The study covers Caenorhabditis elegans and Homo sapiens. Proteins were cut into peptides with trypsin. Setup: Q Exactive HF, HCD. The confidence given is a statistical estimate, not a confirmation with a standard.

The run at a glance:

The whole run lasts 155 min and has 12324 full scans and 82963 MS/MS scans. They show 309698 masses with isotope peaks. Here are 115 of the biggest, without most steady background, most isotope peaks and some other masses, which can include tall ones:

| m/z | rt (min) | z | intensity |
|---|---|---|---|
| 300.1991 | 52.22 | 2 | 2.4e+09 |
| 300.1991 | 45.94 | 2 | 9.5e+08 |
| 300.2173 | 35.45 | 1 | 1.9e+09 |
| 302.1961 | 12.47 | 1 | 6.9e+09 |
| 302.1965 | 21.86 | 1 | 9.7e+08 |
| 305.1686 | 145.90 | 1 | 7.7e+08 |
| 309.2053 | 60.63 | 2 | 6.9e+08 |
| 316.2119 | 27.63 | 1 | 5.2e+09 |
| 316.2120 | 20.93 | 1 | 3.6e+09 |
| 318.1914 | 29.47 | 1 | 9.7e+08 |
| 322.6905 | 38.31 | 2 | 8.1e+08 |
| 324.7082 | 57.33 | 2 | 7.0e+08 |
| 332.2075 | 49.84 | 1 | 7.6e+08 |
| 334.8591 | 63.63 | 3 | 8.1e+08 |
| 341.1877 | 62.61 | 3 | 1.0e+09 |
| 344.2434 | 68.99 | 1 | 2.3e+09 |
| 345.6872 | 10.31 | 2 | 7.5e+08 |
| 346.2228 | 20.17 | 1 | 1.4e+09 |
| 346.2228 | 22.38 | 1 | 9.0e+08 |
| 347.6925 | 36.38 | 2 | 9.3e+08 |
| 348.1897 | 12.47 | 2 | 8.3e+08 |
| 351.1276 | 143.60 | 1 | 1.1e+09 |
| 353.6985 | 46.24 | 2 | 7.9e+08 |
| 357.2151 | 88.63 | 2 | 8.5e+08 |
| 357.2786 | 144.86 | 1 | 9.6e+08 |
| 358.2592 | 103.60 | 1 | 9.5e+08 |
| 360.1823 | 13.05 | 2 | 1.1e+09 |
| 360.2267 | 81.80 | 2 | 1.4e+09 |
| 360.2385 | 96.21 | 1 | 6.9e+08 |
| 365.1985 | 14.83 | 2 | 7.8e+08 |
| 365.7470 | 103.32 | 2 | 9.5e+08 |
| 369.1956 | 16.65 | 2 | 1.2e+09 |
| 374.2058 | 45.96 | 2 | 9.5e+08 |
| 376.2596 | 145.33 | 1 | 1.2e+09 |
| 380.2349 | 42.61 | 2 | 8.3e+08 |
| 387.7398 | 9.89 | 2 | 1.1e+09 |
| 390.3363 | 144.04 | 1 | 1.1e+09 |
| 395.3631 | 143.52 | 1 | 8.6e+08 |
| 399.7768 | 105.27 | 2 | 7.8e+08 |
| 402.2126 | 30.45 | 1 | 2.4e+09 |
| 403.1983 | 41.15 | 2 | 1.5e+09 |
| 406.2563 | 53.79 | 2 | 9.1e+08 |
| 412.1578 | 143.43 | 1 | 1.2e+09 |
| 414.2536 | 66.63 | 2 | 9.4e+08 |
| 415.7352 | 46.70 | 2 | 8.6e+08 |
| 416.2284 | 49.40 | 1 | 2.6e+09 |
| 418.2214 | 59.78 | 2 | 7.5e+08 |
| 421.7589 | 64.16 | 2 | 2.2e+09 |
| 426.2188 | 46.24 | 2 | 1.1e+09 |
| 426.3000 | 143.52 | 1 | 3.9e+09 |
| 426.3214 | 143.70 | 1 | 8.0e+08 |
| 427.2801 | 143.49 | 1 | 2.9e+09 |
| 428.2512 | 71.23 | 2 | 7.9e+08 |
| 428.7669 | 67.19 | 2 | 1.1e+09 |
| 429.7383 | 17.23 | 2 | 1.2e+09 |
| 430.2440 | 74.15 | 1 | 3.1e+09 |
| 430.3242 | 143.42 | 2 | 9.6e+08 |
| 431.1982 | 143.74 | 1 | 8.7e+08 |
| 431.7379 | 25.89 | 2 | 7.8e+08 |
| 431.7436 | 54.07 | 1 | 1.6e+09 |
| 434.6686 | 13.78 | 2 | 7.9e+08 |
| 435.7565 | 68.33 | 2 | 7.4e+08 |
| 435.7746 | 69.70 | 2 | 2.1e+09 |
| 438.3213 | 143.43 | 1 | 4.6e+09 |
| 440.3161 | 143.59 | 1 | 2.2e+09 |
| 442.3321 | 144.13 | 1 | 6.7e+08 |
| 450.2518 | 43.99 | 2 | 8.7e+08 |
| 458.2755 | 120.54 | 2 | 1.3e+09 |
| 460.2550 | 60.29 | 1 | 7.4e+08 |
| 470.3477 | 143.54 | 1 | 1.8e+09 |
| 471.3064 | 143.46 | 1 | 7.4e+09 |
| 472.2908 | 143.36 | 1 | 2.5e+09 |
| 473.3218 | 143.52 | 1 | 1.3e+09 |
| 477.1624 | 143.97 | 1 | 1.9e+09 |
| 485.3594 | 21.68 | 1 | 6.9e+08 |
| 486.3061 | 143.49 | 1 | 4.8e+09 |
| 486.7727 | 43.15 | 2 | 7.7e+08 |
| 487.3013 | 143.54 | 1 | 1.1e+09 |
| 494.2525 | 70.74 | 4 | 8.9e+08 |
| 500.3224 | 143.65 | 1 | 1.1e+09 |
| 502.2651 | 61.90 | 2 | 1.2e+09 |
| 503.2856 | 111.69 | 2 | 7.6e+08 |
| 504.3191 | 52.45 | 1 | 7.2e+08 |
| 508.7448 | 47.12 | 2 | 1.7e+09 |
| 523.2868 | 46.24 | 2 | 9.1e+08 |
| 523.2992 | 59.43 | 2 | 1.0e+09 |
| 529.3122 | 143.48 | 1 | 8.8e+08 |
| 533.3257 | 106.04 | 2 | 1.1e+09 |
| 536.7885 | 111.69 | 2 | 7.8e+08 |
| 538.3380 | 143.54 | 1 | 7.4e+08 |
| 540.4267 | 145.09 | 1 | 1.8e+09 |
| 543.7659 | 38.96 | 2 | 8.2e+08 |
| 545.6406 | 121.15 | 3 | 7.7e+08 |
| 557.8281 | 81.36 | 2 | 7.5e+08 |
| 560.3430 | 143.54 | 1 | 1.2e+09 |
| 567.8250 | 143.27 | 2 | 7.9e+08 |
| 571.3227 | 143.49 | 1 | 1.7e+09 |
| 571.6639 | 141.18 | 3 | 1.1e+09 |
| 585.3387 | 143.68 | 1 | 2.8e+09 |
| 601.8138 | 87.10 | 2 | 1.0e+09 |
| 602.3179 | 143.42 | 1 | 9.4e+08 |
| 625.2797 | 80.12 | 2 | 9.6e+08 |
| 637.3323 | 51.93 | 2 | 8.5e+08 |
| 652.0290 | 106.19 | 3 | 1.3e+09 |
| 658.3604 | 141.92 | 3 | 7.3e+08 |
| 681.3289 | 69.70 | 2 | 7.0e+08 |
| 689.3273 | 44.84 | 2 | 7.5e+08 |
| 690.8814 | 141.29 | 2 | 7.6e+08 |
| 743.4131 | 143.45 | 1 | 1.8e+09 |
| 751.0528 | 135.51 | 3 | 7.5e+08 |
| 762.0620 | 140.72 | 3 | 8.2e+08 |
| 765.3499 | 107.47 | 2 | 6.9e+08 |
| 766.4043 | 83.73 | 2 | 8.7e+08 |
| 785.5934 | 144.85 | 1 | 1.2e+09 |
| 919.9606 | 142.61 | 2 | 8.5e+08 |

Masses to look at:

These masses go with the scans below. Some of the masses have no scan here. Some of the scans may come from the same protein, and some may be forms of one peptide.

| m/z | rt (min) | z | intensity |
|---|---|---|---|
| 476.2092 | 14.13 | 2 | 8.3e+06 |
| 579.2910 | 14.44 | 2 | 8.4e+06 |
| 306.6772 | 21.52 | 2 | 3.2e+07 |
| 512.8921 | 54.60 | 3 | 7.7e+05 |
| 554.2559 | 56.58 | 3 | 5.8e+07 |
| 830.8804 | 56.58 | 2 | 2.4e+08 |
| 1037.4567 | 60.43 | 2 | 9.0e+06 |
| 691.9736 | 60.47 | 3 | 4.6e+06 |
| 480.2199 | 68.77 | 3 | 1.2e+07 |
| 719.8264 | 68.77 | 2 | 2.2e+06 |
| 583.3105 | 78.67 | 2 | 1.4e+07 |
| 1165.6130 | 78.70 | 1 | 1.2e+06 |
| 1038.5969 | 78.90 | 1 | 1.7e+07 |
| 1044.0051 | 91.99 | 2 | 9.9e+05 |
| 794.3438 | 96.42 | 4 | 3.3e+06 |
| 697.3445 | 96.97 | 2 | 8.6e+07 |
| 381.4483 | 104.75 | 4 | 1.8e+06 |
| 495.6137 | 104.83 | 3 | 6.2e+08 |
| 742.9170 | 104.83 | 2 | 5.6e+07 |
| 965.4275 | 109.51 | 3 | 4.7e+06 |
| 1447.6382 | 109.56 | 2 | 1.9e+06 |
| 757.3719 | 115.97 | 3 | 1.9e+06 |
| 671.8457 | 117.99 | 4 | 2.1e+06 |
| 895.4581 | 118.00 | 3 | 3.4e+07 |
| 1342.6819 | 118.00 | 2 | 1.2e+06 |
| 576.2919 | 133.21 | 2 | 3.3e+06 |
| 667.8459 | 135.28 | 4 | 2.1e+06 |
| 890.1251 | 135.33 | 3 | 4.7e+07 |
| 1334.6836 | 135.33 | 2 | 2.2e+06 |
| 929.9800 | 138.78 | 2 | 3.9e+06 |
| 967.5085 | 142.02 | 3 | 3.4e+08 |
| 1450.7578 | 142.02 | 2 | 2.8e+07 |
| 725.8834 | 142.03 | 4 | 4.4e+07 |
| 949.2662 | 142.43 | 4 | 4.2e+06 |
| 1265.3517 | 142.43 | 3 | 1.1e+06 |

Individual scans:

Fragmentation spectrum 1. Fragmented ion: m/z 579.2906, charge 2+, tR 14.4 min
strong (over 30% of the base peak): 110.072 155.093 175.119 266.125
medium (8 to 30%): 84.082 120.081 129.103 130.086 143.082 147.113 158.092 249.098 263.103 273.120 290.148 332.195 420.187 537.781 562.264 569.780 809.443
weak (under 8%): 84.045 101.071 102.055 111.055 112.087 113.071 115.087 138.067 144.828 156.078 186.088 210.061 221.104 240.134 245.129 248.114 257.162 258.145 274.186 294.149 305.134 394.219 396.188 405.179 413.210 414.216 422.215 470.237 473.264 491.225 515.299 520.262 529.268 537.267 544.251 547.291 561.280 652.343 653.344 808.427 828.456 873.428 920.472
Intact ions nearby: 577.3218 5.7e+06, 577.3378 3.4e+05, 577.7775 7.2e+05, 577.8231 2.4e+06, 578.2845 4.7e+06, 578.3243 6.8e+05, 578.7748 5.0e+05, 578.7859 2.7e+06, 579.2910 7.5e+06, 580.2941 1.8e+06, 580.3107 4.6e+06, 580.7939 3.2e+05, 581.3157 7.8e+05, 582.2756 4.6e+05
Interpretation: unidentified

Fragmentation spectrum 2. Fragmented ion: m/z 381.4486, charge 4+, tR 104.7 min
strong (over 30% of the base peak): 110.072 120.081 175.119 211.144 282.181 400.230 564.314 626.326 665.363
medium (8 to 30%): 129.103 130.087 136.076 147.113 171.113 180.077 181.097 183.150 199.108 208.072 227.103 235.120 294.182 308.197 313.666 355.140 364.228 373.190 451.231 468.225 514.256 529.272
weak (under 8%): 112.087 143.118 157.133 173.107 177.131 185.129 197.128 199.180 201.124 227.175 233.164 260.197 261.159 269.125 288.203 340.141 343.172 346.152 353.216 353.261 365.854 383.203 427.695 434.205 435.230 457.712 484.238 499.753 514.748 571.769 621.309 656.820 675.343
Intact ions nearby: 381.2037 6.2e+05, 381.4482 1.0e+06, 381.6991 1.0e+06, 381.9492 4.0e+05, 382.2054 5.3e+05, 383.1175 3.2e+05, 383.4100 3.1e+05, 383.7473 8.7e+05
Interpretation: none found

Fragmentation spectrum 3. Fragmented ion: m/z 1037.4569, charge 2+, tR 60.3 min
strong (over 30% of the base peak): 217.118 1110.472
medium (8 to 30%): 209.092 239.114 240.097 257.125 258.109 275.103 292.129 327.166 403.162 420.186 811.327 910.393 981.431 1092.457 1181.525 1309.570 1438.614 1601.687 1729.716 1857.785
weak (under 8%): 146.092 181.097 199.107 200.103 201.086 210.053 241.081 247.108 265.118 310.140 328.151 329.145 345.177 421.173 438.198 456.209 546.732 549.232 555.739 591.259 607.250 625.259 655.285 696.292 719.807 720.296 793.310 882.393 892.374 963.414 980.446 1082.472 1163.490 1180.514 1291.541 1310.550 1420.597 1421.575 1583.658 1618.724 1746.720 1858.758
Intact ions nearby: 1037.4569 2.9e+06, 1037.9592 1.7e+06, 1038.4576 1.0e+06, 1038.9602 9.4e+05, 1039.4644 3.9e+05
Interpretation: EETGAHADVAEAQEYQQPT (confidence 99%)
Source protein: Small ribosomal subunit protein uS2 (rps-0, P46769)
Peak labels:
- 199.107: y2-H2O
- 200.103: int(AQ)
- 201.086: int(AE)
- 217.118: y2
- 240.097: int(QE-H2O)
- 241.081: b2-H2O
- 257.125: int(QQ)
- 258.109: int(QE)
- 292.129: int(YQ)
- 327.166: y3-H2O
- 328.151: y3-NH3
- 329.145: int(EAQ)
- 345.177: y3
- 403.162: int(QEY-H2O)
- 420.186: int(YQQ)
- 421.173: int(QEY)
- 456.209: y4-NH3
- 546.732: b11-H2O^2
- 549.232: int(QEYQ)
- 555.739: b11^2
- 591.259: b12^2
- 607.250: b6-H2O
- 625.259: b6
- 655.285: b13^2
- 696.292: b7
- 719.807: b14^2
- 793.310: b8-H2O
- 811.327: b8
- 882.393: a9
- 892.374: b9-H2O
- 910.393: b9
- 963.414: b10-H2O
- 981.431: b10
- 1082.472: a11
- 1092.457: b11-H2O
- 1110.472: b11
- 1163.490: b12-H2O
- 1181.525: b12
- 1291.541: b13-H2O
- 1309.570: b13
- 1420.597: b14-H2O
- 1421.575: b14-NH3
- 1438.614: b14
- 1583.658: b15-H2O
- 1601.687: b15
- 1729.716: b16
- 1857.785: b17

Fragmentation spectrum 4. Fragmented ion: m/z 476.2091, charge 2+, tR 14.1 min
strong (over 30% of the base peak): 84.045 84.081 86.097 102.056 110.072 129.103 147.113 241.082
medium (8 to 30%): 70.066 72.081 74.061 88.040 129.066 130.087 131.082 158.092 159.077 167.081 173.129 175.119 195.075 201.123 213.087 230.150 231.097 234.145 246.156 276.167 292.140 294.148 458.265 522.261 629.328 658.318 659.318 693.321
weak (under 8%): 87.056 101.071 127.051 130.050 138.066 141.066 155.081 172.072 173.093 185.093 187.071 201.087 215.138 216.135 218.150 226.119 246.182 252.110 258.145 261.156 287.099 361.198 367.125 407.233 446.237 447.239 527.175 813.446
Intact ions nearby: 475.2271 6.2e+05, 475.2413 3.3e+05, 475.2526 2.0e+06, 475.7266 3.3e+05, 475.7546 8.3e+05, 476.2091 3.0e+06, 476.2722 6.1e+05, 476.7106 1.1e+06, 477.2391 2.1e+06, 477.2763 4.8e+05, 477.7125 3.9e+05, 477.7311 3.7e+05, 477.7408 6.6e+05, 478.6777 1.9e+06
Interpretation: EEGNDLM[+15.9949]K (confidence 99%)
Source protein: SGTA homodimerisation domain-containing protein (sgt-1, Q21746)
Peak labels:
- 84.045: immonium E-H2O
- 84.081: immonium K-NH3
- 86.097: immonium L/I
- 87.056: immonium N
- 88.040: immonium D
- 102.056: a1
- 129.103: y1-H2O
- 130.087: y1-NH3
- 147.113: y1
- 230.150: y2-CH4SO
- 231.097: a2
- 241.082: b2-H2O
- 287.099: int(GND)
- 294.148: y2
- 407.233: y3
- 458.265: y4-CH4SO
- 522.261: y4
- 527.175: b5-H2O
- 629.328: y6-CH4SO
- 693.321: y6

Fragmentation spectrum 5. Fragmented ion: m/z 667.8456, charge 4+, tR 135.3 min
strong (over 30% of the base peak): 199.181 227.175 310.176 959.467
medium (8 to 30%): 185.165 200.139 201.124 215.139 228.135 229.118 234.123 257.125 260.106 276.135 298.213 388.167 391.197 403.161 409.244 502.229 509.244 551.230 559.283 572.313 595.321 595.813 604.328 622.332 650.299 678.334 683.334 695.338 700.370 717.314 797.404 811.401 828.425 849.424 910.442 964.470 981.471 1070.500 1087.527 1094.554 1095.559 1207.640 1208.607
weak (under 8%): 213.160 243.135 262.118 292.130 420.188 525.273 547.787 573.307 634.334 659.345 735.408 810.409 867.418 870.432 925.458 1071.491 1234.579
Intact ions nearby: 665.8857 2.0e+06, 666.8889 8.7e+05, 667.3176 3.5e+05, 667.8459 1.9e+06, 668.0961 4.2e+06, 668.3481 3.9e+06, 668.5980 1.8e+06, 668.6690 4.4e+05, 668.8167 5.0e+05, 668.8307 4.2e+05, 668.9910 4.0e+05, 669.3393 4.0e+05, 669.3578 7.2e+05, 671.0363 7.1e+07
Interpretation: LLATQAHLGSTNLNFQMQQYVYK (confidence 99%)
Source protein: Small ribosomal subunit protein uS2 (rps-0, P46769)
Peak labels:
- 199.181: a2
- 200.139: int(NL-CO)
- 227.175: b2
- 228.135: int(NL)
- 234.123: int(NF-CO)
- 257.125: int(QQ)
- 260.106: int(QM)
- 262.118: int(NF)
- 276.135: int(FQ)
- 292.130: int(QY)
- 298.213: b3
- 310.176: y2
- 388.167: int(QMQ)
- 391.197: int(QYV)
- 409.244: y3
- 420.188: int(QQY)
- 551.230: int(MQQY)
- 572.313: y4
- 595.321: b12-H2O^2
- 595.813: b12-NH3^2
- 604.328: b12^2
- 683.334: y5-NH3
- 700.370: y5
- 735.408: b7
- 811.401: y6-NH3
- 828.425: y6
- 959.467: y7
- 1070.500: y8-NH3
- 1087.527: y8
- 1207.640: b12
- 1234.579: y9

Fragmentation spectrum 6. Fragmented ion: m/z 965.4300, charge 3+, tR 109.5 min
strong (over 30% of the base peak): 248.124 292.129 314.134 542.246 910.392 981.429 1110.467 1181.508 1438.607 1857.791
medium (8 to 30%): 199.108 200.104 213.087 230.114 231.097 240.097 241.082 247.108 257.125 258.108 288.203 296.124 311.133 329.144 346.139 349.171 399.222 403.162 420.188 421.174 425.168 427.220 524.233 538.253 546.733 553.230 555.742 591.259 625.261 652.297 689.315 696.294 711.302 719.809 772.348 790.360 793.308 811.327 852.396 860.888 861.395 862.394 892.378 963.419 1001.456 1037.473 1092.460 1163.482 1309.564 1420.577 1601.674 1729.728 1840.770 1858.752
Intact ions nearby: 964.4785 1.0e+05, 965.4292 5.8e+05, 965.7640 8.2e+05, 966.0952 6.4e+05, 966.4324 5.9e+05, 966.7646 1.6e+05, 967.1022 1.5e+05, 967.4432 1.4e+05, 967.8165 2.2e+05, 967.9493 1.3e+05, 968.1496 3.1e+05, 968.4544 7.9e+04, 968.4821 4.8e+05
Against scan 3, the neutral mass is about 820.37 Da heavier. Recurring here: scan 3's b12, b12^2, b13, b14, b14^2, b15, b16 and b17. Moved by the same mass: scan 3's y2 to 1037.473 (y9 here).
Interpretation: EETGAHADVAEAQEYQQPTDIDFTTQ (confidence 99%)
Source protein: Small ribosomal subunit protein uS2 (rps-0, P46769)
Peak labels:
- 199.108: int(PT)
- 200.104: int(AQ)
- 230.114: y2-H2O
- 231.097: a2
- 240.097: int(QE-H2O)
- 241.082: b2-H2O
- 248.124: y2
- 257.125: int(QQ)
- 258.108: int(QE)
- 292.129: int(YQ)
- 296.124: int(PTD-H2O)
- 311.133: int(EAQ-H2O)
- 314.134: int(PTD)
- 329.144: int(EAQ)
- 349.171: y3
- 403.162: int(QEY-H2O)
- 420.188: int(YQQ)
- 421.174: int(QEY)
- 427.220: int(PTDI)
- 542.246: int(PTDID)
- 546.733: b11-H2O^2
- 555.742: b11^2
- 591.259: b12^2
- 625.261: b6
- 689.315: int(PTDIDF)
- 696.294: b7
- 711.302: b14-NH3^2
- 719.809: b14^2
- 793.308: b8-H2O
- 811.327: b8
- 892.378: b9-H2O
- 910.392: b9
- 963.419: b10-H2O
- 981.429: b10
- 1037.473: y9
- 1092.460: b11-H2O
- 1110.467: b11
- 1163.482: b12-H2O
- 1181.508: b12
- 1309.564: b13
- 1438.607: b14
- 1601.674: b15
- 1729.728: b16
- 1840.770: b17-NH3
- 1857.791: b17

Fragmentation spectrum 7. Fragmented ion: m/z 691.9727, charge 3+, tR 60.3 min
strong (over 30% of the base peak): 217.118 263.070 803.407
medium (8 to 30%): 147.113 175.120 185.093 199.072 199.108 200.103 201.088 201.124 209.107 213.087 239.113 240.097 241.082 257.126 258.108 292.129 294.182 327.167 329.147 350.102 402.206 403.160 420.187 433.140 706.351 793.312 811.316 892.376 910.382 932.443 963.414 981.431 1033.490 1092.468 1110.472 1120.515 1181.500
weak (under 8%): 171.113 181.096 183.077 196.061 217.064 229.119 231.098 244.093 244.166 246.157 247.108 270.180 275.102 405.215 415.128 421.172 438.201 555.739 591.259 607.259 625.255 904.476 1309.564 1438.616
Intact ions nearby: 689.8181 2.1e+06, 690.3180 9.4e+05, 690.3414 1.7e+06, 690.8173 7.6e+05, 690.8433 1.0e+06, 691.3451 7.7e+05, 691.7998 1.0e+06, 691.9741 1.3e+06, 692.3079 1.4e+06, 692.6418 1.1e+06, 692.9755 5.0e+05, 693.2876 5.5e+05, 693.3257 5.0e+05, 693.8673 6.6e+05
The same neutral mass as scan 3, in a different charge state and at about the same time. Shared peaks include scan 3's b10, b11, b11^2, b12, b12^2, b13, b14 and y2.
Interpretation: EETGAHADVAEAQEYQQPT (confidence 99%)
Source protein: Small ribosomal subunit protein uS2 (rps-0, P46769)
Peak labels:
- 199.108: y2-H2O
- 217.118: y2
- 231.098: a2
- 241.082: b2-H2O
- 327.167: y3-H2O
- 329.147: int(EAQ)
- 403.160: int(QEY-H2O)
- 420.187: int(YQQ)
- 421.172: int(QEY)
- 555.739: b11^2
- 591.259: b12^2
- 607.259: b6-H2O
- 625.255: b6
- 793.312: b8-H2O
- 811.316: b8
- 892.376: b9-H2O
- 910.382: b9
- 963.414: b10-H2O
- 981.431: b10
- 1092.468: b11-H2O
- 1110.472: b11
- 1181.500: b12
- 1309.564: b13
- 1438.616: b14

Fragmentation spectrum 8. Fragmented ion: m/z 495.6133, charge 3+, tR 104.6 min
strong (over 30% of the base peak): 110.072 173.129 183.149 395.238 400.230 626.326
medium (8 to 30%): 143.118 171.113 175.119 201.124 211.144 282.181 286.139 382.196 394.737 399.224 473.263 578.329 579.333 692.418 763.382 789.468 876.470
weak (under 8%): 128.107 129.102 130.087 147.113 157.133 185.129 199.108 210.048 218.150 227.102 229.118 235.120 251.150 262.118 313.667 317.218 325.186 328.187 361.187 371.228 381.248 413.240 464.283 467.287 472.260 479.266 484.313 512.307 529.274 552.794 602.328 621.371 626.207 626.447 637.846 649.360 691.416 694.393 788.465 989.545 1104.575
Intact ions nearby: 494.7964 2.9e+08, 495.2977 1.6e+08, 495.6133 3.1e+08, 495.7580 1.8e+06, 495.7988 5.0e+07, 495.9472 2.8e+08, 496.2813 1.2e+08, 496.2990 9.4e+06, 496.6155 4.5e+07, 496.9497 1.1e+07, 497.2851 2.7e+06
Interpretation: PLAVDLLHPEPQR (confidence 99%)
Source protein: Small ribosomal subunit protein eS27 (rps-27, Q9TXP0)
Peak labels:
- 110.072: immonium H
- 143.118: int(AV-CO)
- 157.133: int(LA-CO)
- 171.113: int(AV)
- 175.119: y1
- 183.149: a2
- 185.129: int(LA)
- 199.108: int(PE-CO)
- 211.144: b2
- 227.102: int(PE)
- 229.118: int(DL)
- 235.120: int(HP)
- 251.150: int(LH)
- 282.181: b3
- 286.139: int(AVD)
- 313.667: y5^2
- 328.187: int(VDL)
- 381.248: b4
- 382.196: y6^2
- 399.224: int(LAVD)
- 400.230: y3
- 529.274: y4
- 552.794: y9^2
- 602.328: y10^2
- 626.326: y5
- 637.846: y11^2
- 694.393: y12^2
- 763.382: y6
- 876.470: y7
- 989.545: y8
- 1104.575: y9
Looks chimeric with: SIPINFVAK/2 at m/z 494.80, with y1 147.113, b2 201.124, y2 218.150, y3 317.218, y4 464.283, y5 578.329, y6 691.416, y7 788.465

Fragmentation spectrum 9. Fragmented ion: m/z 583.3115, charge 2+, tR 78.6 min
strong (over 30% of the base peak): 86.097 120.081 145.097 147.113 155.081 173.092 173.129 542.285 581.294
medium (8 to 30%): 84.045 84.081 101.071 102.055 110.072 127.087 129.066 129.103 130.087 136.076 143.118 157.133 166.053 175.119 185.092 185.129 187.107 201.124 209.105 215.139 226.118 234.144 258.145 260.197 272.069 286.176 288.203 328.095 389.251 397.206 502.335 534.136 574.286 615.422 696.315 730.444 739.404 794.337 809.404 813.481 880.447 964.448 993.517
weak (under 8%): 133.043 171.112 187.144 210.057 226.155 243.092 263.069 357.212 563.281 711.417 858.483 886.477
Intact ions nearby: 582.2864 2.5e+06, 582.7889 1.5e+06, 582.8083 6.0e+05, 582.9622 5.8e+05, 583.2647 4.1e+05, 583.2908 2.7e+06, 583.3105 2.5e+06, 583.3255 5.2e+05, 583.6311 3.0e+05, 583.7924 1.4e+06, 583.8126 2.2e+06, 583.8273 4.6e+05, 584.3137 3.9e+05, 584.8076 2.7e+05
Interpretation: TALALDPSYSK (confidence 99%)
Source protein: SGTA homodimerisation domain-containing protein (sgt-1, Q21746)
Peak labels:
- 84.081: immonium K-NH3
- 86.097: immonium L/I
- 129.103: y1-H2O
- 130.087: y1-NH3
- 136.076: immonium Y
- 145.097: a2
- 147.113: y1
- 155.081: b2-H2O
- 157.133: int(AL-CO)
- 173.092: b2
- 185.092: int(PS)
- 185.129: int(AL)
- 234.144: y2
- 286.176: b3
- 357.212: b4
- 397.206: y3
- 563.281: y5-H2O
- 581.294: y5
- 696.315: y6
- 809.404: y7
- 880.447: y8
- 993.517: y9

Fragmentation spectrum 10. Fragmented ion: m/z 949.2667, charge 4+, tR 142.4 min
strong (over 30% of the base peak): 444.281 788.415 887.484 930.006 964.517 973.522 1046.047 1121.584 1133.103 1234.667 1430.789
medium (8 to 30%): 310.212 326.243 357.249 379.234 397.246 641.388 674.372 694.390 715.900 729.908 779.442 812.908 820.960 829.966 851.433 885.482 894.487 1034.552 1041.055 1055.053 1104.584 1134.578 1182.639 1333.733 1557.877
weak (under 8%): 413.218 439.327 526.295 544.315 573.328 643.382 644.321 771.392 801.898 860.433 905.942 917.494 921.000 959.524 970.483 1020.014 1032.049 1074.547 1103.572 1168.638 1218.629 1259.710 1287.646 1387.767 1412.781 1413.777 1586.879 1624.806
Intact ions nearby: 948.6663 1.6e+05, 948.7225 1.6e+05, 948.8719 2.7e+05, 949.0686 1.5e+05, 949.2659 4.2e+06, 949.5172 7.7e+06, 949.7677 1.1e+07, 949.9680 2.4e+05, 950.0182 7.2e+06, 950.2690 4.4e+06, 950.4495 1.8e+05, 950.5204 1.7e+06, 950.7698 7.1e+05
Interpretation: LLVISDPRIDHQAVTEASYVGVPVISFVNTESPLK (confidence 99%)
Source protein: Small ribosomal subunit protein uS2 (rps-0, P46769)
Peak labels:
- 310.212: int(PVI)
- 326.243: b3
- 357.249: y3
- 397.246: int(PVIS)
- 439.327: b4
- 444.281: y4
- 544.315: int(PVISF)
- 573.328: y5
- 641.388: b6
- 643.382: int(PVISFV)
- 674.372: y6
- 694.390: b12^2
- 715.900: y13^2
- 729.908: b13^2
- 771.392: y7-NH3
- 779.442: b14^2
- 788.415: y7
- 820.960: b15-H2O^2
- 829.966: b15^2
- 885.482: b16-H2O^2
- 887.484: y8
- 894.487: b16^2
- 921.000: b17-H2O^2
- 930.006: b17^2
- 959.524: y18-H2O^2
- 964.517: b18-H2O^2
- 973.522: b18^2
- 1034.552: y9
- 1046.047: b19-H2O^2
- 1055.053: b19^2
- 1103.572: y10-H2O
- 1104.584: b20^2
- 1121.584: y10
- 1133.103: b21^2
- 1182.639: b22^2
- 1234.667: y11
- 1259.710: b11
- 1333.733: y12
- 1387.767: b12
- 1412.781: y13-H2O
- 1413.777: y13-H2O+i
- 1430.789: y13
- 1557.877: b14
- 1586.879: y15

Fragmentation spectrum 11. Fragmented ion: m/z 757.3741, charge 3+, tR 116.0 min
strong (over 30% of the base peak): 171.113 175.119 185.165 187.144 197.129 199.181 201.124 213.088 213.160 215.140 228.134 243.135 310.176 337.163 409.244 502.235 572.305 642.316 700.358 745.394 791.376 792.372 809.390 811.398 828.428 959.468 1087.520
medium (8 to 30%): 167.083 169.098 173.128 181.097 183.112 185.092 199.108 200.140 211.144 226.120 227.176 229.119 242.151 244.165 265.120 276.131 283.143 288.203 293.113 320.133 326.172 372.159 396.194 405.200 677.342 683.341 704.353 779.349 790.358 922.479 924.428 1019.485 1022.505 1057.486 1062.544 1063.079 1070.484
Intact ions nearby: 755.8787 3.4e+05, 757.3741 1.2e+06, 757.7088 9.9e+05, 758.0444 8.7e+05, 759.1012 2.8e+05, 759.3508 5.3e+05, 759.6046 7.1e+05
Relative to scan 5, this peptide measures about 398.25 Da lighter. The peaks in common include that scan's y2, y3, y4, y5, y6, y7 and y8. Moved by the same mass, divided by the ion's charge: that scan's b7 to 337.163 (b3 here), b12 to 809.390 (b8 here), b12^2 to 405.200 (b8^2 here).
Interpretation: QAHLGSTNLNFQMQQYVYK (confidence 99%)
Source protein: Small ribosomal subunit protein uS2 (rps-0, P46769)
Peak labels:
- 310.176: y2
- 320.133: b3-NH3
- 337.163: b3
- 396.194: b8-H2O^2
- 405.200: b8^2
- 409.244: y3
- 572.305: y4
- 677.342: b7-H2O
- 683.341: y5-NH3
- 700.358: y5
- 791.376: b8-H2O
- 792.372: b8-NH3
- 809.390: b8
- 811.398: y6-NH3
- 828.428: y6
- 922.479: b9
- 959.468: y7
- 1019.485: b10-NH3
- 1070.484: y8-NH3
- 1087.520: y8

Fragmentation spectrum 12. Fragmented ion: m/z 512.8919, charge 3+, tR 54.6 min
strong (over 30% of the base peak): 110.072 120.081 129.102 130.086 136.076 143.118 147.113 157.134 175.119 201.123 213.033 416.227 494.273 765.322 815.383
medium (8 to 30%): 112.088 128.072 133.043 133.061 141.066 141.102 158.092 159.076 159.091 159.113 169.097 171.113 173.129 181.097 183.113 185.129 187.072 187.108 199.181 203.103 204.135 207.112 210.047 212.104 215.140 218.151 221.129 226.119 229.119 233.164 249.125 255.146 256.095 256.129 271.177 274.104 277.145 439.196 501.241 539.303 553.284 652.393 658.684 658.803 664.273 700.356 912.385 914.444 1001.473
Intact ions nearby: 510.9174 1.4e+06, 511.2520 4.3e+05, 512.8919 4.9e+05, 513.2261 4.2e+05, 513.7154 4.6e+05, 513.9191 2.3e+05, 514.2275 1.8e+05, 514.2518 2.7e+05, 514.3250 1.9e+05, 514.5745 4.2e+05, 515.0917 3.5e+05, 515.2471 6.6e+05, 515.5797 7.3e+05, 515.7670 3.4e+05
Interpretation: IDC[+57.0215]M[+15.9949]SVDFHGRPS (confidence 99%)
Source protein: Amiloride-sensitive sodium channel (del-6, Q8MPW0)
Peak labels:
- 110.072: immonium H
- 112.088: immonium R-NH3
- 120.081: immonium F
- 133.043: immonium C(cam)
- 201.123: a2
- 203.103: y2
- 229.119: b2
- 277.145: y5^2
- 416.227: y4
- 501.241: y9^2
- 553.284: y5
- 700.356: y6
- 815.383: y7
- 914.444: y8
- 1001.473: y9

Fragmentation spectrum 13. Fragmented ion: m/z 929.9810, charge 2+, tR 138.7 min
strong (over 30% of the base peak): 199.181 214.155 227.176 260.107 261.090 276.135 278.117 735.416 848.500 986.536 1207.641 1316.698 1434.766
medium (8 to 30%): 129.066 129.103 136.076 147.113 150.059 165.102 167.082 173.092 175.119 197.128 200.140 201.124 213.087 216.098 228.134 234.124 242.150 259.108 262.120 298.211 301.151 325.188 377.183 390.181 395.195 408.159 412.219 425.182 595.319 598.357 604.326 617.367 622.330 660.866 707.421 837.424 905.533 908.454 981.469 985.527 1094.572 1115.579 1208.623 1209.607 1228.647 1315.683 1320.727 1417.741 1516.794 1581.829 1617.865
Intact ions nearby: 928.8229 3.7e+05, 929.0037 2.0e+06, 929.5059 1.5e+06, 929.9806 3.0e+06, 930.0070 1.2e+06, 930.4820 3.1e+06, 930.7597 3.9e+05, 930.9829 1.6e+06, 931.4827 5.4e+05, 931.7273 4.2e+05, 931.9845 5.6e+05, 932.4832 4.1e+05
Against scan 5, this peptide measures about 809.41 Da lighter. Recurring here: scan 5's b2, b3, b7, b12 and b12^2. Shifted by that mass: that scan's y7 to 150.059 (y1 here), y8 to 278.117 (y2 here), y9 to 425.182 (y3 here).
Interpretation: LLATQAHLGSTNLNFQM (confidence 99%)
Source protein: Small ribosomal subunit protein uS2 (rps-0, P46769)
Peak labels:
- 150.059: y1
- 173.092: int(AT)
- 199.181: a2
- 200.140: int(NL-CO)
- 216.098: int(TN)
- 227.176: b2
- 228.134: int(NL)
- 234.124: int(NF-CO)
- 260.107: y2-H2O
- 261.090: y2-NH3
- 262.120: int(NF)
- 276.135: int(FQ)
- 278.117: y2
- 298.211: b3
- 301.151: int(ATQ)
- 408.159: y3-NH3
- 425.182: y3
- 595.319: b12-H2O^2
- 598.357: b6
- 604.326: b12^2
- 660.866: b13^2
- 707.421: a7
- 735.416: b7
- 848.500: b8
- 905.533: b9
- 1207.641: b12
- 1320.727: b13
- 1417.741: b14-NH3
- 1434.766: b14
- 1581.829: b15

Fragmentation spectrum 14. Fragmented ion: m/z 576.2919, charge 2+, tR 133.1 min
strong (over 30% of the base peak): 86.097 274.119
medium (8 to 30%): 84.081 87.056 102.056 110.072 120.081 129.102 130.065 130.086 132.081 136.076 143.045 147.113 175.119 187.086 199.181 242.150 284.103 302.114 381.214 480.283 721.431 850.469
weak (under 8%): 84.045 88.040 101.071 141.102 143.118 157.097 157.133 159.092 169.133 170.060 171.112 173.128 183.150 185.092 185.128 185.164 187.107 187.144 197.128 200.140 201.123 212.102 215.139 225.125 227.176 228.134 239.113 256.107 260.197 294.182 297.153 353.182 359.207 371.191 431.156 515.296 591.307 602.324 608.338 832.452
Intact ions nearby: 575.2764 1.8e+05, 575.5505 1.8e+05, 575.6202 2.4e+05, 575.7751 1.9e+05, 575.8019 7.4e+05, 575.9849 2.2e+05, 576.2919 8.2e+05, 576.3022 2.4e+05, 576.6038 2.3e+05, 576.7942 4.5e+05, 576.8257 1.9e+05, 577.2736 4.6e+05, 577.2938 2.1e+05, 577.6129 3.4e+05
Interpretation: DWELQVSFK (confidence 99%)
Source protein: L-type lectin-like domain-containing protein (ile-2, Q22170)
Peak labels:
- 84.045: immonium E-H2O
- 84.081: immonium K-NH3
- 86.097: immonium L/I
- 88.040: a1
- 101.071: immonium Q
- 102.056: immonium E
- 120.081: immonium F
- 129.102: y1-H2O
- 130.086: y1-NH3
- 147.113: y1
- 159.092: immonium W
- 187.107: int(VS)
- 200.140: int(QV-CO)
- 228.134: int(QV)
- 242.150: int(LQ)
- 274.119: a2
- 284.103: b2-H2O
- 294.182: y2
- 302.114: b2
- 353.182: int(ELQ-H2O)
- 371.191: int(ELQ)
- 381.214: y3
- 431.156: b3
- 480.283: y4
- 608.338: y5
- 721.431: y6
- 832.452: y7-H2O
- 850.469: y7

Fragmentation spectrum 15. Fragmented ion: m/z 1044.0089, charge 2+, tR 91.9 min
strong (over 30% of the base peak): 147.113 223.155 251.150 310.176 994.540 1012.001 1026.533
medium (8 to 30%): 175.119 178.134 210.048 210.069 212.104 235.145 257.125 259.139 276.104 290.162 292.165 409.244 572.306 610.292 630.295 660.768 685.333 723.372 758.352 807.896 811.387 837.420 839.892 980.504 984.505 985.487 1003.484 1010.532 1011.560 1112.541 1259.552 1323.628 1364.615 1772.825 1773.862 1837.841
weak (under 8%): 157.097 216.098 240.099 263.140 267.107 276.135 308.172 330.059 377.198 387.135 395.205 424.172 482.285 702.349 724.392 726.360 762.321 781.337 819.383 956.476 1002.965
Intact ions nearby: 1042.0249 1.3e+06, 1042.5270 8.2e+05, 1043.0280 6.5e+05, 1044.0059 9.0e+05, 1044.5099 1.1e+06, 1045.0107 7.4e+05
Compared with scan 11, the neutral mass is about 183.10 Da lighter. Shared peaks include scan 11's y2, y3 and y4.
Interpretation: HLGSTNLNFQM[+15.9949]QQYVYK (confidence 99%)
Source protein: Small ribosomal subunit protein uS2 (rps-0, P46769)
Peak labels:
- 147.113: y1
- 216.098: int(TN)
- 223.155: a2
- 235.145: int(YV-CO)
- 251.150: b2
- 257.125: int(QQ)
- 263.140: int(YV)
- 276.104: int(QM[+15.9949])
- 276.135: int(FQ)
- 290.162: b3-H2O
- 292.165: y2-H2O
- 308.172: b3
- 310.176: y2
- 377.198: b4-H2O
- 395.205: b4
- 409.244: y3
- 572.306: y4
- 610.292: b6
- 630.295: b11^2
- 723.372: b7
- 758.352: b13^2
- 811.387: y6-NH3
- 837.420: b8
- 839.892: b14^2
- 984.505: b9
- 1012.001: precursor-CH4SO^2
- 1112.541: b10
- 1364.615: y10

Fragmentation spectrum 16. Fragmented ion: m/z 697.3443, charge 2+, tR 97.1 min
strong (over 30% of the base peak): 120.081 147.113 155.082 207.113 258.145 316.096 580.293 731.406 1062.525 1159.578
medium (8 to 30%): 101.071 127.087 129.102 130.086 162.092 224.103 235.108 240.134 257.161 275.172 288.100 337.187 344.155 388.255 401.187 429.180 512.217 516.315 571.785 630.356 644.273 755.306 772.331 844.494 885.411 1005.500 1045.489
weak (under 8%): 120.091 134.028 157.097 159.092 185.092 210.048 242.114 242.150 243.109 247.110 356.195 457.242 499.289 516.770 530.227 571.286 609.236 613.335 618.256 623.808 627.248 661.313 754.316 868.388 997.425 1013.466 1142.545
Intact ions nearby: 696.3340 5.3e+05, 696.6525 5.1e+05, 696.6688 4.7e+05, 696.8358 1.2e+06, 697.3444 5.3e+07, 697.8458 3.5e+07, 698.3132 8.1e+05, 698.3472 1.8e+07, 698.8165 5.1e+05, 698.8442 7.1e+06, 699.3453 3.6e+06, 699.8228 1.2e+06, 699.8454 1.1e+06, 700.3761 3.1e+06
Interpretation: unidentified

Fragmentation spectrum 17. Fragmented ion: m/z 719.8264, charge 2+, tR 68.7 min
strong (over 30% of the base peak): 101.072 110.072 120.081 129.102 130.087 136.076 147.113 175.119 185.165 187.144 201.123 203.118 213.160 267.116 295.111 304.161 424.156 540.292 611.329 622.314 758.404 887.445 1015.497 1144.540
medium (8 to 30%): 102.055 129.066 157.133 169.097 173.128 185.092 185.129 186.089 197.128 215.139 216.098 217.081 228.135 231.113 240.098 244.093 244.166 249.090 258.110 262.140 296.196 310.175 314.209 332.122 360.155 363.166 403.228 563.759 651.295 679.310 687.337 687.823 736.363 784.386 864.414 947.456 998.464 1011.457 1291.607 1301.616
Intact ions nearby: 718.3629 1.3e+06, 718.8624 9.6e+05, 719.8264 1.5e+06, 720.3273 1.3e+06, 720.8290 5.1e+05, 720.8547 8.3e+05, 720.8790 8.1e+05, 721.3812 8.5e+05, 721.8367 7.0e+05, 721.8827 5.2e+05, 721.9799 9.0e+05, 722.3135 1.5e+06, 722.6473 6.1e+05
Interpretation: M[+15.9949]FEQEFAHVER (confidence 99%)
Source protein: L-type lectin-like domain-containing protein (ile-2, Q22170)
Peak labels:
- 101.072: immonium Q
- 102.055: immonium E
- 110.072: immonium H
- 120.081: immonium F
- 175.119: y1
- 231.113: b2-CH4SO
- 240.098: int(EQ-H2O)
- 258.110: int(EQ)
- 267.116: a2
- 295.111: b2
- 304.161: y2
- 360.155: b3-CH4SO
- 403.228: y3
- 424.156: b3
- 540.292: y4
- 563.759: y9-H2O^2
- 611.329: y5
- 687.823: precursor-CH4SO^2
- 758.404: y6
- 887.445: y7
- 998.464: y8-NH3
- 1015.497: y8
- 1144.540: y9
- 1291.607: y10

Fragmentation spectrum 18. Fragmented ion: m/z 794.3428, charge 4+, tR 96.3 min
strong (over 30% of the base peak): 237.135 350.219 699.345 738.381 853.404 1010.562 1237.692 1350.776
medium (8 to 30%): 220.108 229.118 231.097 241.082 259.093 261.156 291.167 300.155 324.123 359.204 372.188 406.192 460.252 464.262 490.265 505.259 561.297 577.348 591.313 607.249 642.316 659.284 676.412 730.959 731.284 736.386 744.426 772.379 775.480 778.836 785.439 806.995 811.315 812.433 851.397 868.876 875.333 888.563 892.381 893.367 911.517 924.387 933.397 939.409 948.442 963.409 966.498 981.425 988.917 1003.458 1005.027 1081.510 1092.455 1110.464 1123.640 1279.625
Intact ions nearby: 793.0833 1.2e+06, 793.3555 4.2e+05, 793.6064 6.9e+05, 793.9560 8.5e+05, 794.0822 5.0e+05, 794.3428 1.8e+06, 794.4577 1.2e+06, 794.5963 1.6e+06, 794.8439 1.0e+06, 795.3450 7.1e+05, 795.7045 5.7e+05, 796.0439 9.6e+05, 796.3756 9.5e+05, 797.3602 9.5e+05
Interpretation: EETGAHADVAEAQEYQQPTDIDFTTQGGK with a calcium ion in place of two protons (+37.947 Da) (unlocalised) (confidence 40%) / another sequence or form (confidence 60%)
Source protein: Small ribosomal subunit protein uS2 (rps-0, P46769), if the peptide is right
Peak labels:
- 231.097: a2
- 241.082: b2-H2O
- 259.093: b2
- 261.156: y3
- 300.155: int(VAE)
- 372.188: y4-NH3
- 490.265: y5
- 591.313: y6
- 607.249: b6-H2O
- 738.381: y7
- 811.315: b8
- 853.404: y8
- 875.333: b16-H2O^2
- 892.381: b9-H2O
- 924.387: y16-H2O^2
- 933.397: y16^2
- 963.409: b10-H2O
- 966.498: y9
- 981.425: b10
- 988.917: y17-NH3^2
- 1081.510: y10
- 1092.455: b11-H2O
- 1110.464: b11
- 1279.625: y12

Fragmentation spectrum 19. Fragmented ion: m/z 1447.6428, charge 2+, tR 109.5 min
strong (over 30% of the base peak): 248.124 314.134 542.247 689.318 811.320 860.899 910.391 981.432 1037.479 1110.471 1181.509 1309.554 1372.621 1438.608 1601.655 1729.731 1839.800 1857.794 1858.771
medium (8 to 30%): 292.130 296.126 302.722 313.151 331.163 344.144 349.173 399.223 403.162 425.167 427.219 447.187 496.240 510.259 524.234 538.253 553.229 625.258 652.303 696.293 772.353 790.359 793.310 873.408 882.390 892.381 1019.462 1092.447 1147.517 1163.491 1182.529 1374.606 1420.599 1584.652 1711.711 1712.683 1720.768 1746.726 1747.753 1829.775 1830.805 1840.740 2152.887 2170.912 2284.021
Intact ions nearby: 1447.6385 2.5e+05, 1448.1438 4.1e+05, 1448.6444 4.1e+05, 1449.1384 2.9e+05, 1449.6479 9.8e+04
The same neutral mass as scan 6, at another charge and at about the same time. Shared peaks include that scan's b13, b14, b15, b16, b17, y2, y3 and y9.
Interpretation: EETGAHADVAEAQEYQQPTDIDFTTQ (confidence 99%)
Source protein: Small ribosomal subunit protein uS2 (rps-0, P46769)
Peak labels:
- 248.124: y2
- 292.130: int(YQ)
- 296.126: int(PTD-H2O)
- 314.134: int(PTD)
- 331.163: y3-H2O
- 344.144: int(DID)
- 349.173: y3
- 427.219: int(PTDI)
- 496.240: y4
- 542.247: int(PTDID)
- 625.258: b6
- 689.318: int(PTDIDF)
- 696.293: b7
- 793.310: b8-H2O
- 811.320: b8
- 882.390: a9
- 892.381: b9-H2O
- 910.391: b9
- 981.432: b10
- 1019.462: y9-H2O
- 1037.479: y9
- 1092.447: b11-H2O
- 1110.471: b11
- 1147.517: y10-H2O
- 1163.491: b12-H2O
- 1181.509: b12
- 1309.554: b13
- 1374.606: b25^2
- 1420.599: b14-H2O
- 1438.608: b14
- 1584.652: b15-NH3
- 1601.655: b15
- 1711.711: b16-H2O
- 1729.731: b16
- 1839.800: b17-H2O
- 1857.794: b17
- 2152.887: b20-H2O
- 2170.912: b20
- 2284.021: b21

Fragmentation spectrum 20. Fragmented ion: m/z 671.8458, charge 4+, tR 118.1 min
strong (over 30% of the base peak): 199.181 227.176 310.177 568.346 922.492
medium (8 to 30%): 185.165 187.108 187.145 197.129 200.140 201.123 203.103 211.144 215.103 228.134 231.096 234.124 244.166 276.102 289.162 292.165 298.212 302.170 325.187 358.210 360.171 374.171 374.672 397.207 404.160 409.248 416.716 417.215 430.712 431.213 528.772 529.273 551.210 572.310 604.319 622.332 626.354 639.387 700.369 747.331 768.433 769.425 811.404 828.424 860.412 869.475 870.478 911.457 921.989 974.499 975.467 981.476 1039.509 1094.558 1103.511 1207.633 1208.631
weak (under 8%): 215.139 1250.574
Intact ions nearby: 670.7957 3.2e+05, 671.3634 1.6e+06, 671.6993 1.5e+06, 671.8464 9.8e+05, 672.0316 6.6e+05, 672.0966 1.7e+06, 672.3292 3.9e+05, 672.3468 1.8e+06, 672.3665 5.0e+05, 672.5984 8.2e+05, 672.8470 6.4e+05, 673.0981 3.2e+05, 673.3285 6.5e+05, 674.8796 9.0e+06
Against scan 5, the neutral mass is about 16.00 Da heavier. Recurring here: that scan's b3, b12, b12^2, y2, y3, y4, y5 and y6. Moved by the same mass: that scan's y7 to 975.467, y8 to 1103.511, y9 to 1250.574.
Interpretation: LLATQAHLGSTNLNFQM[+15.9949]QQYVYK (confidence 99%)
Source protein: Small ribosomal subunit protein uS2 (rps-0, P46769)
Peak labels:
- 199.181: a2
- 227.176: b2
- 292.165: y2-H2O
- 298.212: b3
- 310.177: y2
- 404.160: int(QM[+15.9949]Q)
- 409.248: y3
- 572.310: y4
- 604.319: b12^2
- 700.369: y5
- 811.404: y6-NH3
- 828.424: y6
- 911.457: y7-CH4SO
- 975.467: y7
- 1103.511: y8
- 1207.633: b12
- 1208.631: b12+i
- 1250.574: y9

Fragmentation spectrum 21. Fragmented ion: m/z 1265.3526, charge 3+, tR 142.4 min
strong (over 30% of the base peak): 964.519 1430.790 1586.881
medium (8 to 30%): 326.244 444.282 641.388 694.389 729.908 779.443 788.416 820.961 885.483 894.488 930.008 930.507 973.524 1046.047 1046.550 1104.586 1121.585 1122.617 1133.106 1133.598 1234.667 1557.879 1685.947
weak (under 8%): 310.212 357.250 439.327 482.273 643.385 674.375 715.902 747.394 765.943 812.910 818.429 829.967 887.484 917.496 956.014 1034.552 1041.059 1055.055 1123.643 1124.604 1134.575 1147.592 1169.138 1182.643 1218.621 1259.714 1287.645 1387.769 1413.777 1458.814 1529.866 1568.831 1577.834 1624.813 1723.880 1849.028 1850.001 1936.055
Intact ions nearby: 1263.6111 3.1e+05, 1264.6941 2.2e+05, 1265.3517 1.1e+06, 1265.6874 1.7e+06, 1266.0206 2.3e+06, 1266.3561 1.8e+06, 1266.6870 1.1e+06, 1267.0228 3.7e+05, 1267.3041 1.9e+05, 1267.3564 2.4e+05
The same neutral mass as scan 10, in a different charge state and at about the same time. The peaks in common include scan 10's y7, y8, y9, y10, y11, y13, y13^2 and y15.
Interpretation: LLVISDPRIDHQAVTEASYVGVPVISFVNTESPLK (confidence 99%)
Source protein: Small ribosomal subunit protein uS2 (rps-0, P46769)
Peak labels:
- 310.212: int(PVI)
- 326.244: b3
- 357.250: y3
- 439.327: b4
- 444.282: y4
- 482.273: int(DPRI)
- 641.388: b6
- 643.385: int(PVISFV)
- 674.375: y6
- 694.389: b12^2
- 715.902: y13^2
- 729.908: b13^2
- 747.394: int(PRIDHQ)
- 779.443: b14^2
- 788.416: y7
- 820.961: b15-H2O^2
- 829.967: b15^2
- 885.483: b16-H2O^2
- 887.484: y8
- 894.488: b16^2
- 930.008: b17^2
- 930.507: b17^2+i
- 964.519: b18-H2O^2
- 973.524: b18^2
- 1034.552: y9
- 1046.047: b19-H2O^2
- 1046.550: b19-NH3^2
- 1055.055: b19^2
- 1104.586: b20^2
- 1121.585: y10
- 1133.106: b21^2
- 1182.643: b22^2
- 1234.667: y11
- 1259.714: b11
- 1387.769: b12
- 1413.777: y13-NH3
- 1430.790: y13
- 1458.814: b13
- 1529.866: y14
- 1557.879: b14
- 1568.831: y29-NH3^2
- 1586.881: y15
- 1685.947: y16
- 1849.028: y17
- 1936.055: y18

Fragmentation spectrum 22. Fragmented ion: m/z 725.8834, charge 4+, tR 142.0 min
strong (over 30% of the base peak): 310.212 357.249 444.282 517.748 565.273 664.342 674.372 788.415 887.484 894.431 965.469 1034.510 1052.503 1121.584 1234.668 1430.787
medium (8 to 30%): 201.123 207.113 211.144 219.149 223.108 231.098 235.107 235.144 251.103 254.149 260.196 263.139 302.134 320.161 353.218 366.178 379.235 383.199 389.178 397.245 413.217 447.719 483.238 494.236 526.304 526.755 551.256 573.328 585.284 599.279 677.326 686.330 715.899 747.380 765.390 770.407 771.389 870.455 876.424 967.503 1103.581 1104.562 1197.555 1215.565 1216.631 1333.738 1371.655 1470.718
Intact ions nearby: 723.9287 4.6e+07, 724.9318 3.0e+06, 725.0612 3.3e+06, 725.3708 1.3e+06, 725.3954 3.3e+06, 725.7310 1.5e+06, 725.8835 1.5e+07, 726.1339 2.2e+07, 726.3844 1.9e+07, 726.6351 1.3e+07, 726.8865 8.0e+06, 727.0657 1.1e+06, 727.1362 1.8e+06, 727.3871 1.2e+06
Against scan 21, the neutral mass is about 893.53 Da lighter. Recurring here: that scan's y4, y6, y7, y8, y10, y11, y13 and y13^2. Shifted by that mass, divided by the ion's charge: that scan's b11 to 366.178 (b3 here), b12 to 494.236 (b4 here), b13 to 565.273 (b5 here), b14 to 664.342 (b6 here), b15^2 to 383.199 (b7^2 here).
Interpretation: IDHQAVTEASYVGVPVISFVNTESPLK (confidence 99%)
Source protein: Small ribosomal subunit protein uS2 (rps-0, P46769)
Peak labels:
- 201.123: a2
- 207.113: int(SF-CO)
- 211.144: int(PL)
- 223.108: int(SY-CO)
- 231.098: int(TE)
- 235.107: int(SF)
- 235.144: int(YV-CO)
- 251.103: int(SY)
- 254.149: int(GVP)
- 260.196: y2
- 263.139: int(YV)
- 302.134: int(TEA)
- 310.212: int(PVI)
- 320.161: int(YVG)
- 353.218: int(VGVP)
- 357.249: y3
- 366.178: b3
- 383.199: b7^2
- 397.245: int(PVIS)
- 444.282: y4
- 447.719: b8^2
- 483.238: b9^2
- 494.236: b4
- 517.748: b10-H2O^2
- 526.755: b10^2
- 565.273: b5
- 573.328: y5
- 599.279: b11-H2O^2
- 664.342: b6
- 674.372: y6
- 677.326: b13-H2O^2
- 686.330: b13^2
- 715.899: y13^2
- 747.380: b7-H2O
- 765.390: b7
- 770.407: y7-H2O
- 771.389: y7-NH3
- 788.415: y7
- 870.455: y8-NH3
- 876.424: b8-H2O
- 887.484: y8
- 894.431: b8
- 965.469: b9
- 967.503: precursor^3
- 1052.503: b10
- 1103.581: y10-H2O
- 1104.562: y10-NH3
- 1121.584: y10
- 1197.555: b11-H2O
- 1215.565: b11
- 1234.668: y11
- 1333.738: y12
- 1371.655: b13
- 1430.787: y13
- 1470.718: b14

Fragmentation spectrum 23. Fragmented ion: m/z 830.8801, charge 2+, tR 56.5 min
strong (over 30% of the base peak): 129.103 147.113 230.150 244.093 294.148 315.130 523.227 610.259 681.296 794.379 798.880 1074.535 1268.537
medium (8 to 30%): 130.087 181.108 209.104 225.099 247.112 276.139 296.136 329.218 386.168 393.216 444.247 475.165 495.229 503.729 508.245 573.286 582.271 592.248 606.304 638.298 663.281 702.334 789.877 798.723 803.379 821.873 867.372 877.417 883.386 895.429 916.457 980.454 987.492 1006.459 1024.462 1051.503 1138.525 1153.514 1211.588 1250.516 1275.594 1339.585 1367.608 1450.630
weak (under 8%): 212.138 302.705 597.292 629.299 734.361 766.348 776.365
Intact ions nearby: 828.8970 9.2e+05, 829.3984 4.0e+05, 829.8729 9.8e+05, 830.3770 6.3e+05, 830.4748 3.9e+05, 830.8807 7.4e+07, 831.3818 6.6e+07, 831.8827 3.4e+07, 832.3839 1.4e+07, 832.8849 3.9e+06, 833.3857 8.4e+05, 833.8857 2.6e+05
Interpretation: [+42.0106]-SGGAAHSALTEEDVM[+15.9949]K (confidence 99%)
Source protein: Small ribosomal subunit protein uS2 (rps-0, P46769)
Peak labels:
- 129.103: y1-H2O
- 130.087: y1-NH3
- 147.113: y1
- 181.108: int(AH-CO)
- 209.104: int(AH)
- 225.099: int(HS)
- 230.150: y2-CH4SO
- 244.093: b3
- 247.112: int(VM[+15.9949])
- 276.139: y2-H2O
- 294.148: y2
- 296.136: int(AHS)
- 315.130: b4
- 329.218: y3-CH4SO
- 386.168: b5
- 393.216: y3
- 444.247: y4-CH4SO
- 475.165: int(TEED)
- 495.229: a6
- 503.729: b11-H2O^2
- 508.245: y4
- 523.227: b6
- 573.286: y5-CH4SO
- 592.248: b7-H2O
- 610.259: b7
- 629.299: y11-H2O^2
- 638.298: y11^2
- 663.281: b8-H2O
- 681.296: b8
- 702.334: y6-CH4SO
- 776.365: b9-H2O
- 794.379: b9
- 798.880: precursor-CH4SO^2
- 803.379: y7-CH4SO
- 821.873: precursor-H2O^2
- 867.372: y7
- 877.417: b10-H2O
- 895.429: b10
- 916.457: y8-CH4SO
- 980.454: y8
- 1006.459: b11-H2O
- 1024.462: b11
- 1051.503: y9
- 1074.535: y10-CH4SO
- 1138.525: y10
- 1153.514: b12
- 1211.588: y11-CH4SO
- 1268.537: b13
- 1275.594: y11
- 1367.608: b14

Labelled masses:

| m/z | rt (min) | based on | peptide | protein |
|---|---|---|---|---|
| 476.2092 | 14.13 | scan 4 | EEGNDLM[+15.9949]K | sgt-1 |
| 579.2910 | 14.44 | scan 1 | unassigned | - |
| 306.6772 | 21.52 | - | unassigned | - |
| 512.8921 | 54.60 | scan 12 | IDC[+57.0215]M[+15.9949]SVDFHGRPS | del-6 |
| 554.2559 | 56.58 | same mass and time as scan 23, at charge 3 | [+42.0106]-SGGAAHSALTEEDVM[+15.9949]K | rps-0 |
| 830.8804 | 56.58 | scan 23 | [+42.0106]-SGGAAHSALTEEDVM[+15.9949]K | rps-0 |
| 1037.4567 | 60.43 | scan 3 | EETGAHADVAEAQEYQQPT | rps-0 |
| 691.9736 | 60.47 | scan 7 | EETGAHADVAEAQEYQQPT | rps-0 |
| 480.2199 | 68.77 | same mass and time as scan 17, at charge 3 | M[+15.9949]FEQEFAHVER | ile-2 |
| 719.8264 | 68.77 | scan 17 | M[+15.9949]FEQEFAHVER | ile-2 |
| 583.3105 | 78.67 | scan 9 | TALALDPSYSK | sgt-1 |
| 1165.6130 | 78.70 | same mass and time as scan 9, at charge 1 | TALALDPSYSK | sgt-1 |
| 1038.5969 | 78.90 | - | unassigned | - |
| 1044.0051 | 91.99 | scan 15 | HLGSTNLNFQM[+15.9949]QQYVYK | rps-0 |
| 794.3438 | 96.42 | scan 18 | EETGAHADVAEAQEYQQPTDIDFTTQGGK and a calcium ion in place of two protons (+37.947 Da), position not fixed by the fragments (only a guess) | rps-0, if the peptide is right |
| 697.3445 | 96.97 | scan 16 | unassigned | - |
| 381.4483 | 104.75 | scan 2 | unassigned | - |
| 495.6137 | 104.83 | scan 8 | PLAVDLLHPEPQR | rps-27 |
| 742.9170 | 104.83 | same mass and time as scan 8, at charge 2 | PLAVDLLHPEPQR | rps-27 |
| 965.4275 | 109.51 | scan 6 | EETGAHADVAEAQEYQQPTDIDFTTQ | rps-0 |
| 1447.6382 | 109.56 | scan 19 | EETGAHADVAEAQEYQQPTDIDFTTQ | rps-0 |
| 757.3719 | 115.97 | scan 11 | QAHLGSTNLNFQMQQYVYK | rps-0 |
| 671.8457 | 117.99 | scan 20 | LLATQAHLGSTNLNFQM[+15.9949]QQYVYK | rps-0 |
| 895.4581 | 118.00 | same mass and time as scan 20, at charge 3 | LLATQAHLGSTNLNFQM[+15.9949]QQYVYK | rps-0 |
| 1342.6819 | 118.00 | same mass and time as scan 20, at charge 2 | LLATQAHLGSTNLNFQM[+15.9949]QQYVYK | rps-0 |
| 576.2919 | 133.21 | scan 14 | DWELQVSFK | ile-2 |
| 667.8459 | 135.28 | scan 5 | LLATQAHLGSTNLNFQMQQYVYK | rps-0 |
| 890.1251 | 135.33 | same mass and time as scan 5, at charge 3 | LLATQAHLGSTNLNFQMQQYVYK | rps-0 |
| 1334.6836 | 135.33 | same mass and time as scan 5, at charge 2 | LLATQAHLGSTNLNFQMQQYVYK | rps-0 |
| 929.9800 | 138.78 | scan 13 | LLATQAHLGSTNLNFQM | rps-0 |
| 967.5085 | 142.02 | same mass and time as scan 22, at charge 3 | IDHQAVTEASYVGVPVISFVNTESPLK | rps-0 |
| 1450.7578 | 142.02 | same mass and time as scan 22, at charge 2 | IDHQAVTEASYVGVPVISFVNTESPLK | rps-0 |
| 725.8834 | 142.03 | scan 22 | IDHQAVTEASYVGVPVISFVNTESPLK | rps-0 |
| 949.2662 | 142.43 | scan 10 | LLVISDPRIDHQAVTEASYVGVPVISFVNTESPLK | rps-0 |
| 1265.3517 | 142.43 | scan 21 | LLVISDPRIDHQAVTEASYVGVPVISFVNTESPLK | rps-0 |

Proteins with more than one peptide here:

- Scans 3, 5, 6, 7, 10, 11, 13, 15, 19, 20, 21, 22 and 23: 9 peptides of Small ribosomal subunit protein uS2 (rps-0, P46769). These scans cover residues 2-40, 121-155 and 218-243 of its 276 residues. Scan 18 may belong here too.
- Scans 4 and 9: 2 peptides of SGTA homodimerisation domain-containing protein (sgt-1, Q21746). These scans cover residues 110-117 and 163-173 of its 337 residues.
- Scans 14 and 17: 2 peptides of L-type lectin-like domain-containing protein (ile-2, Q22170). These scans cover residues 101-109 and 267-277 of its 347 residues.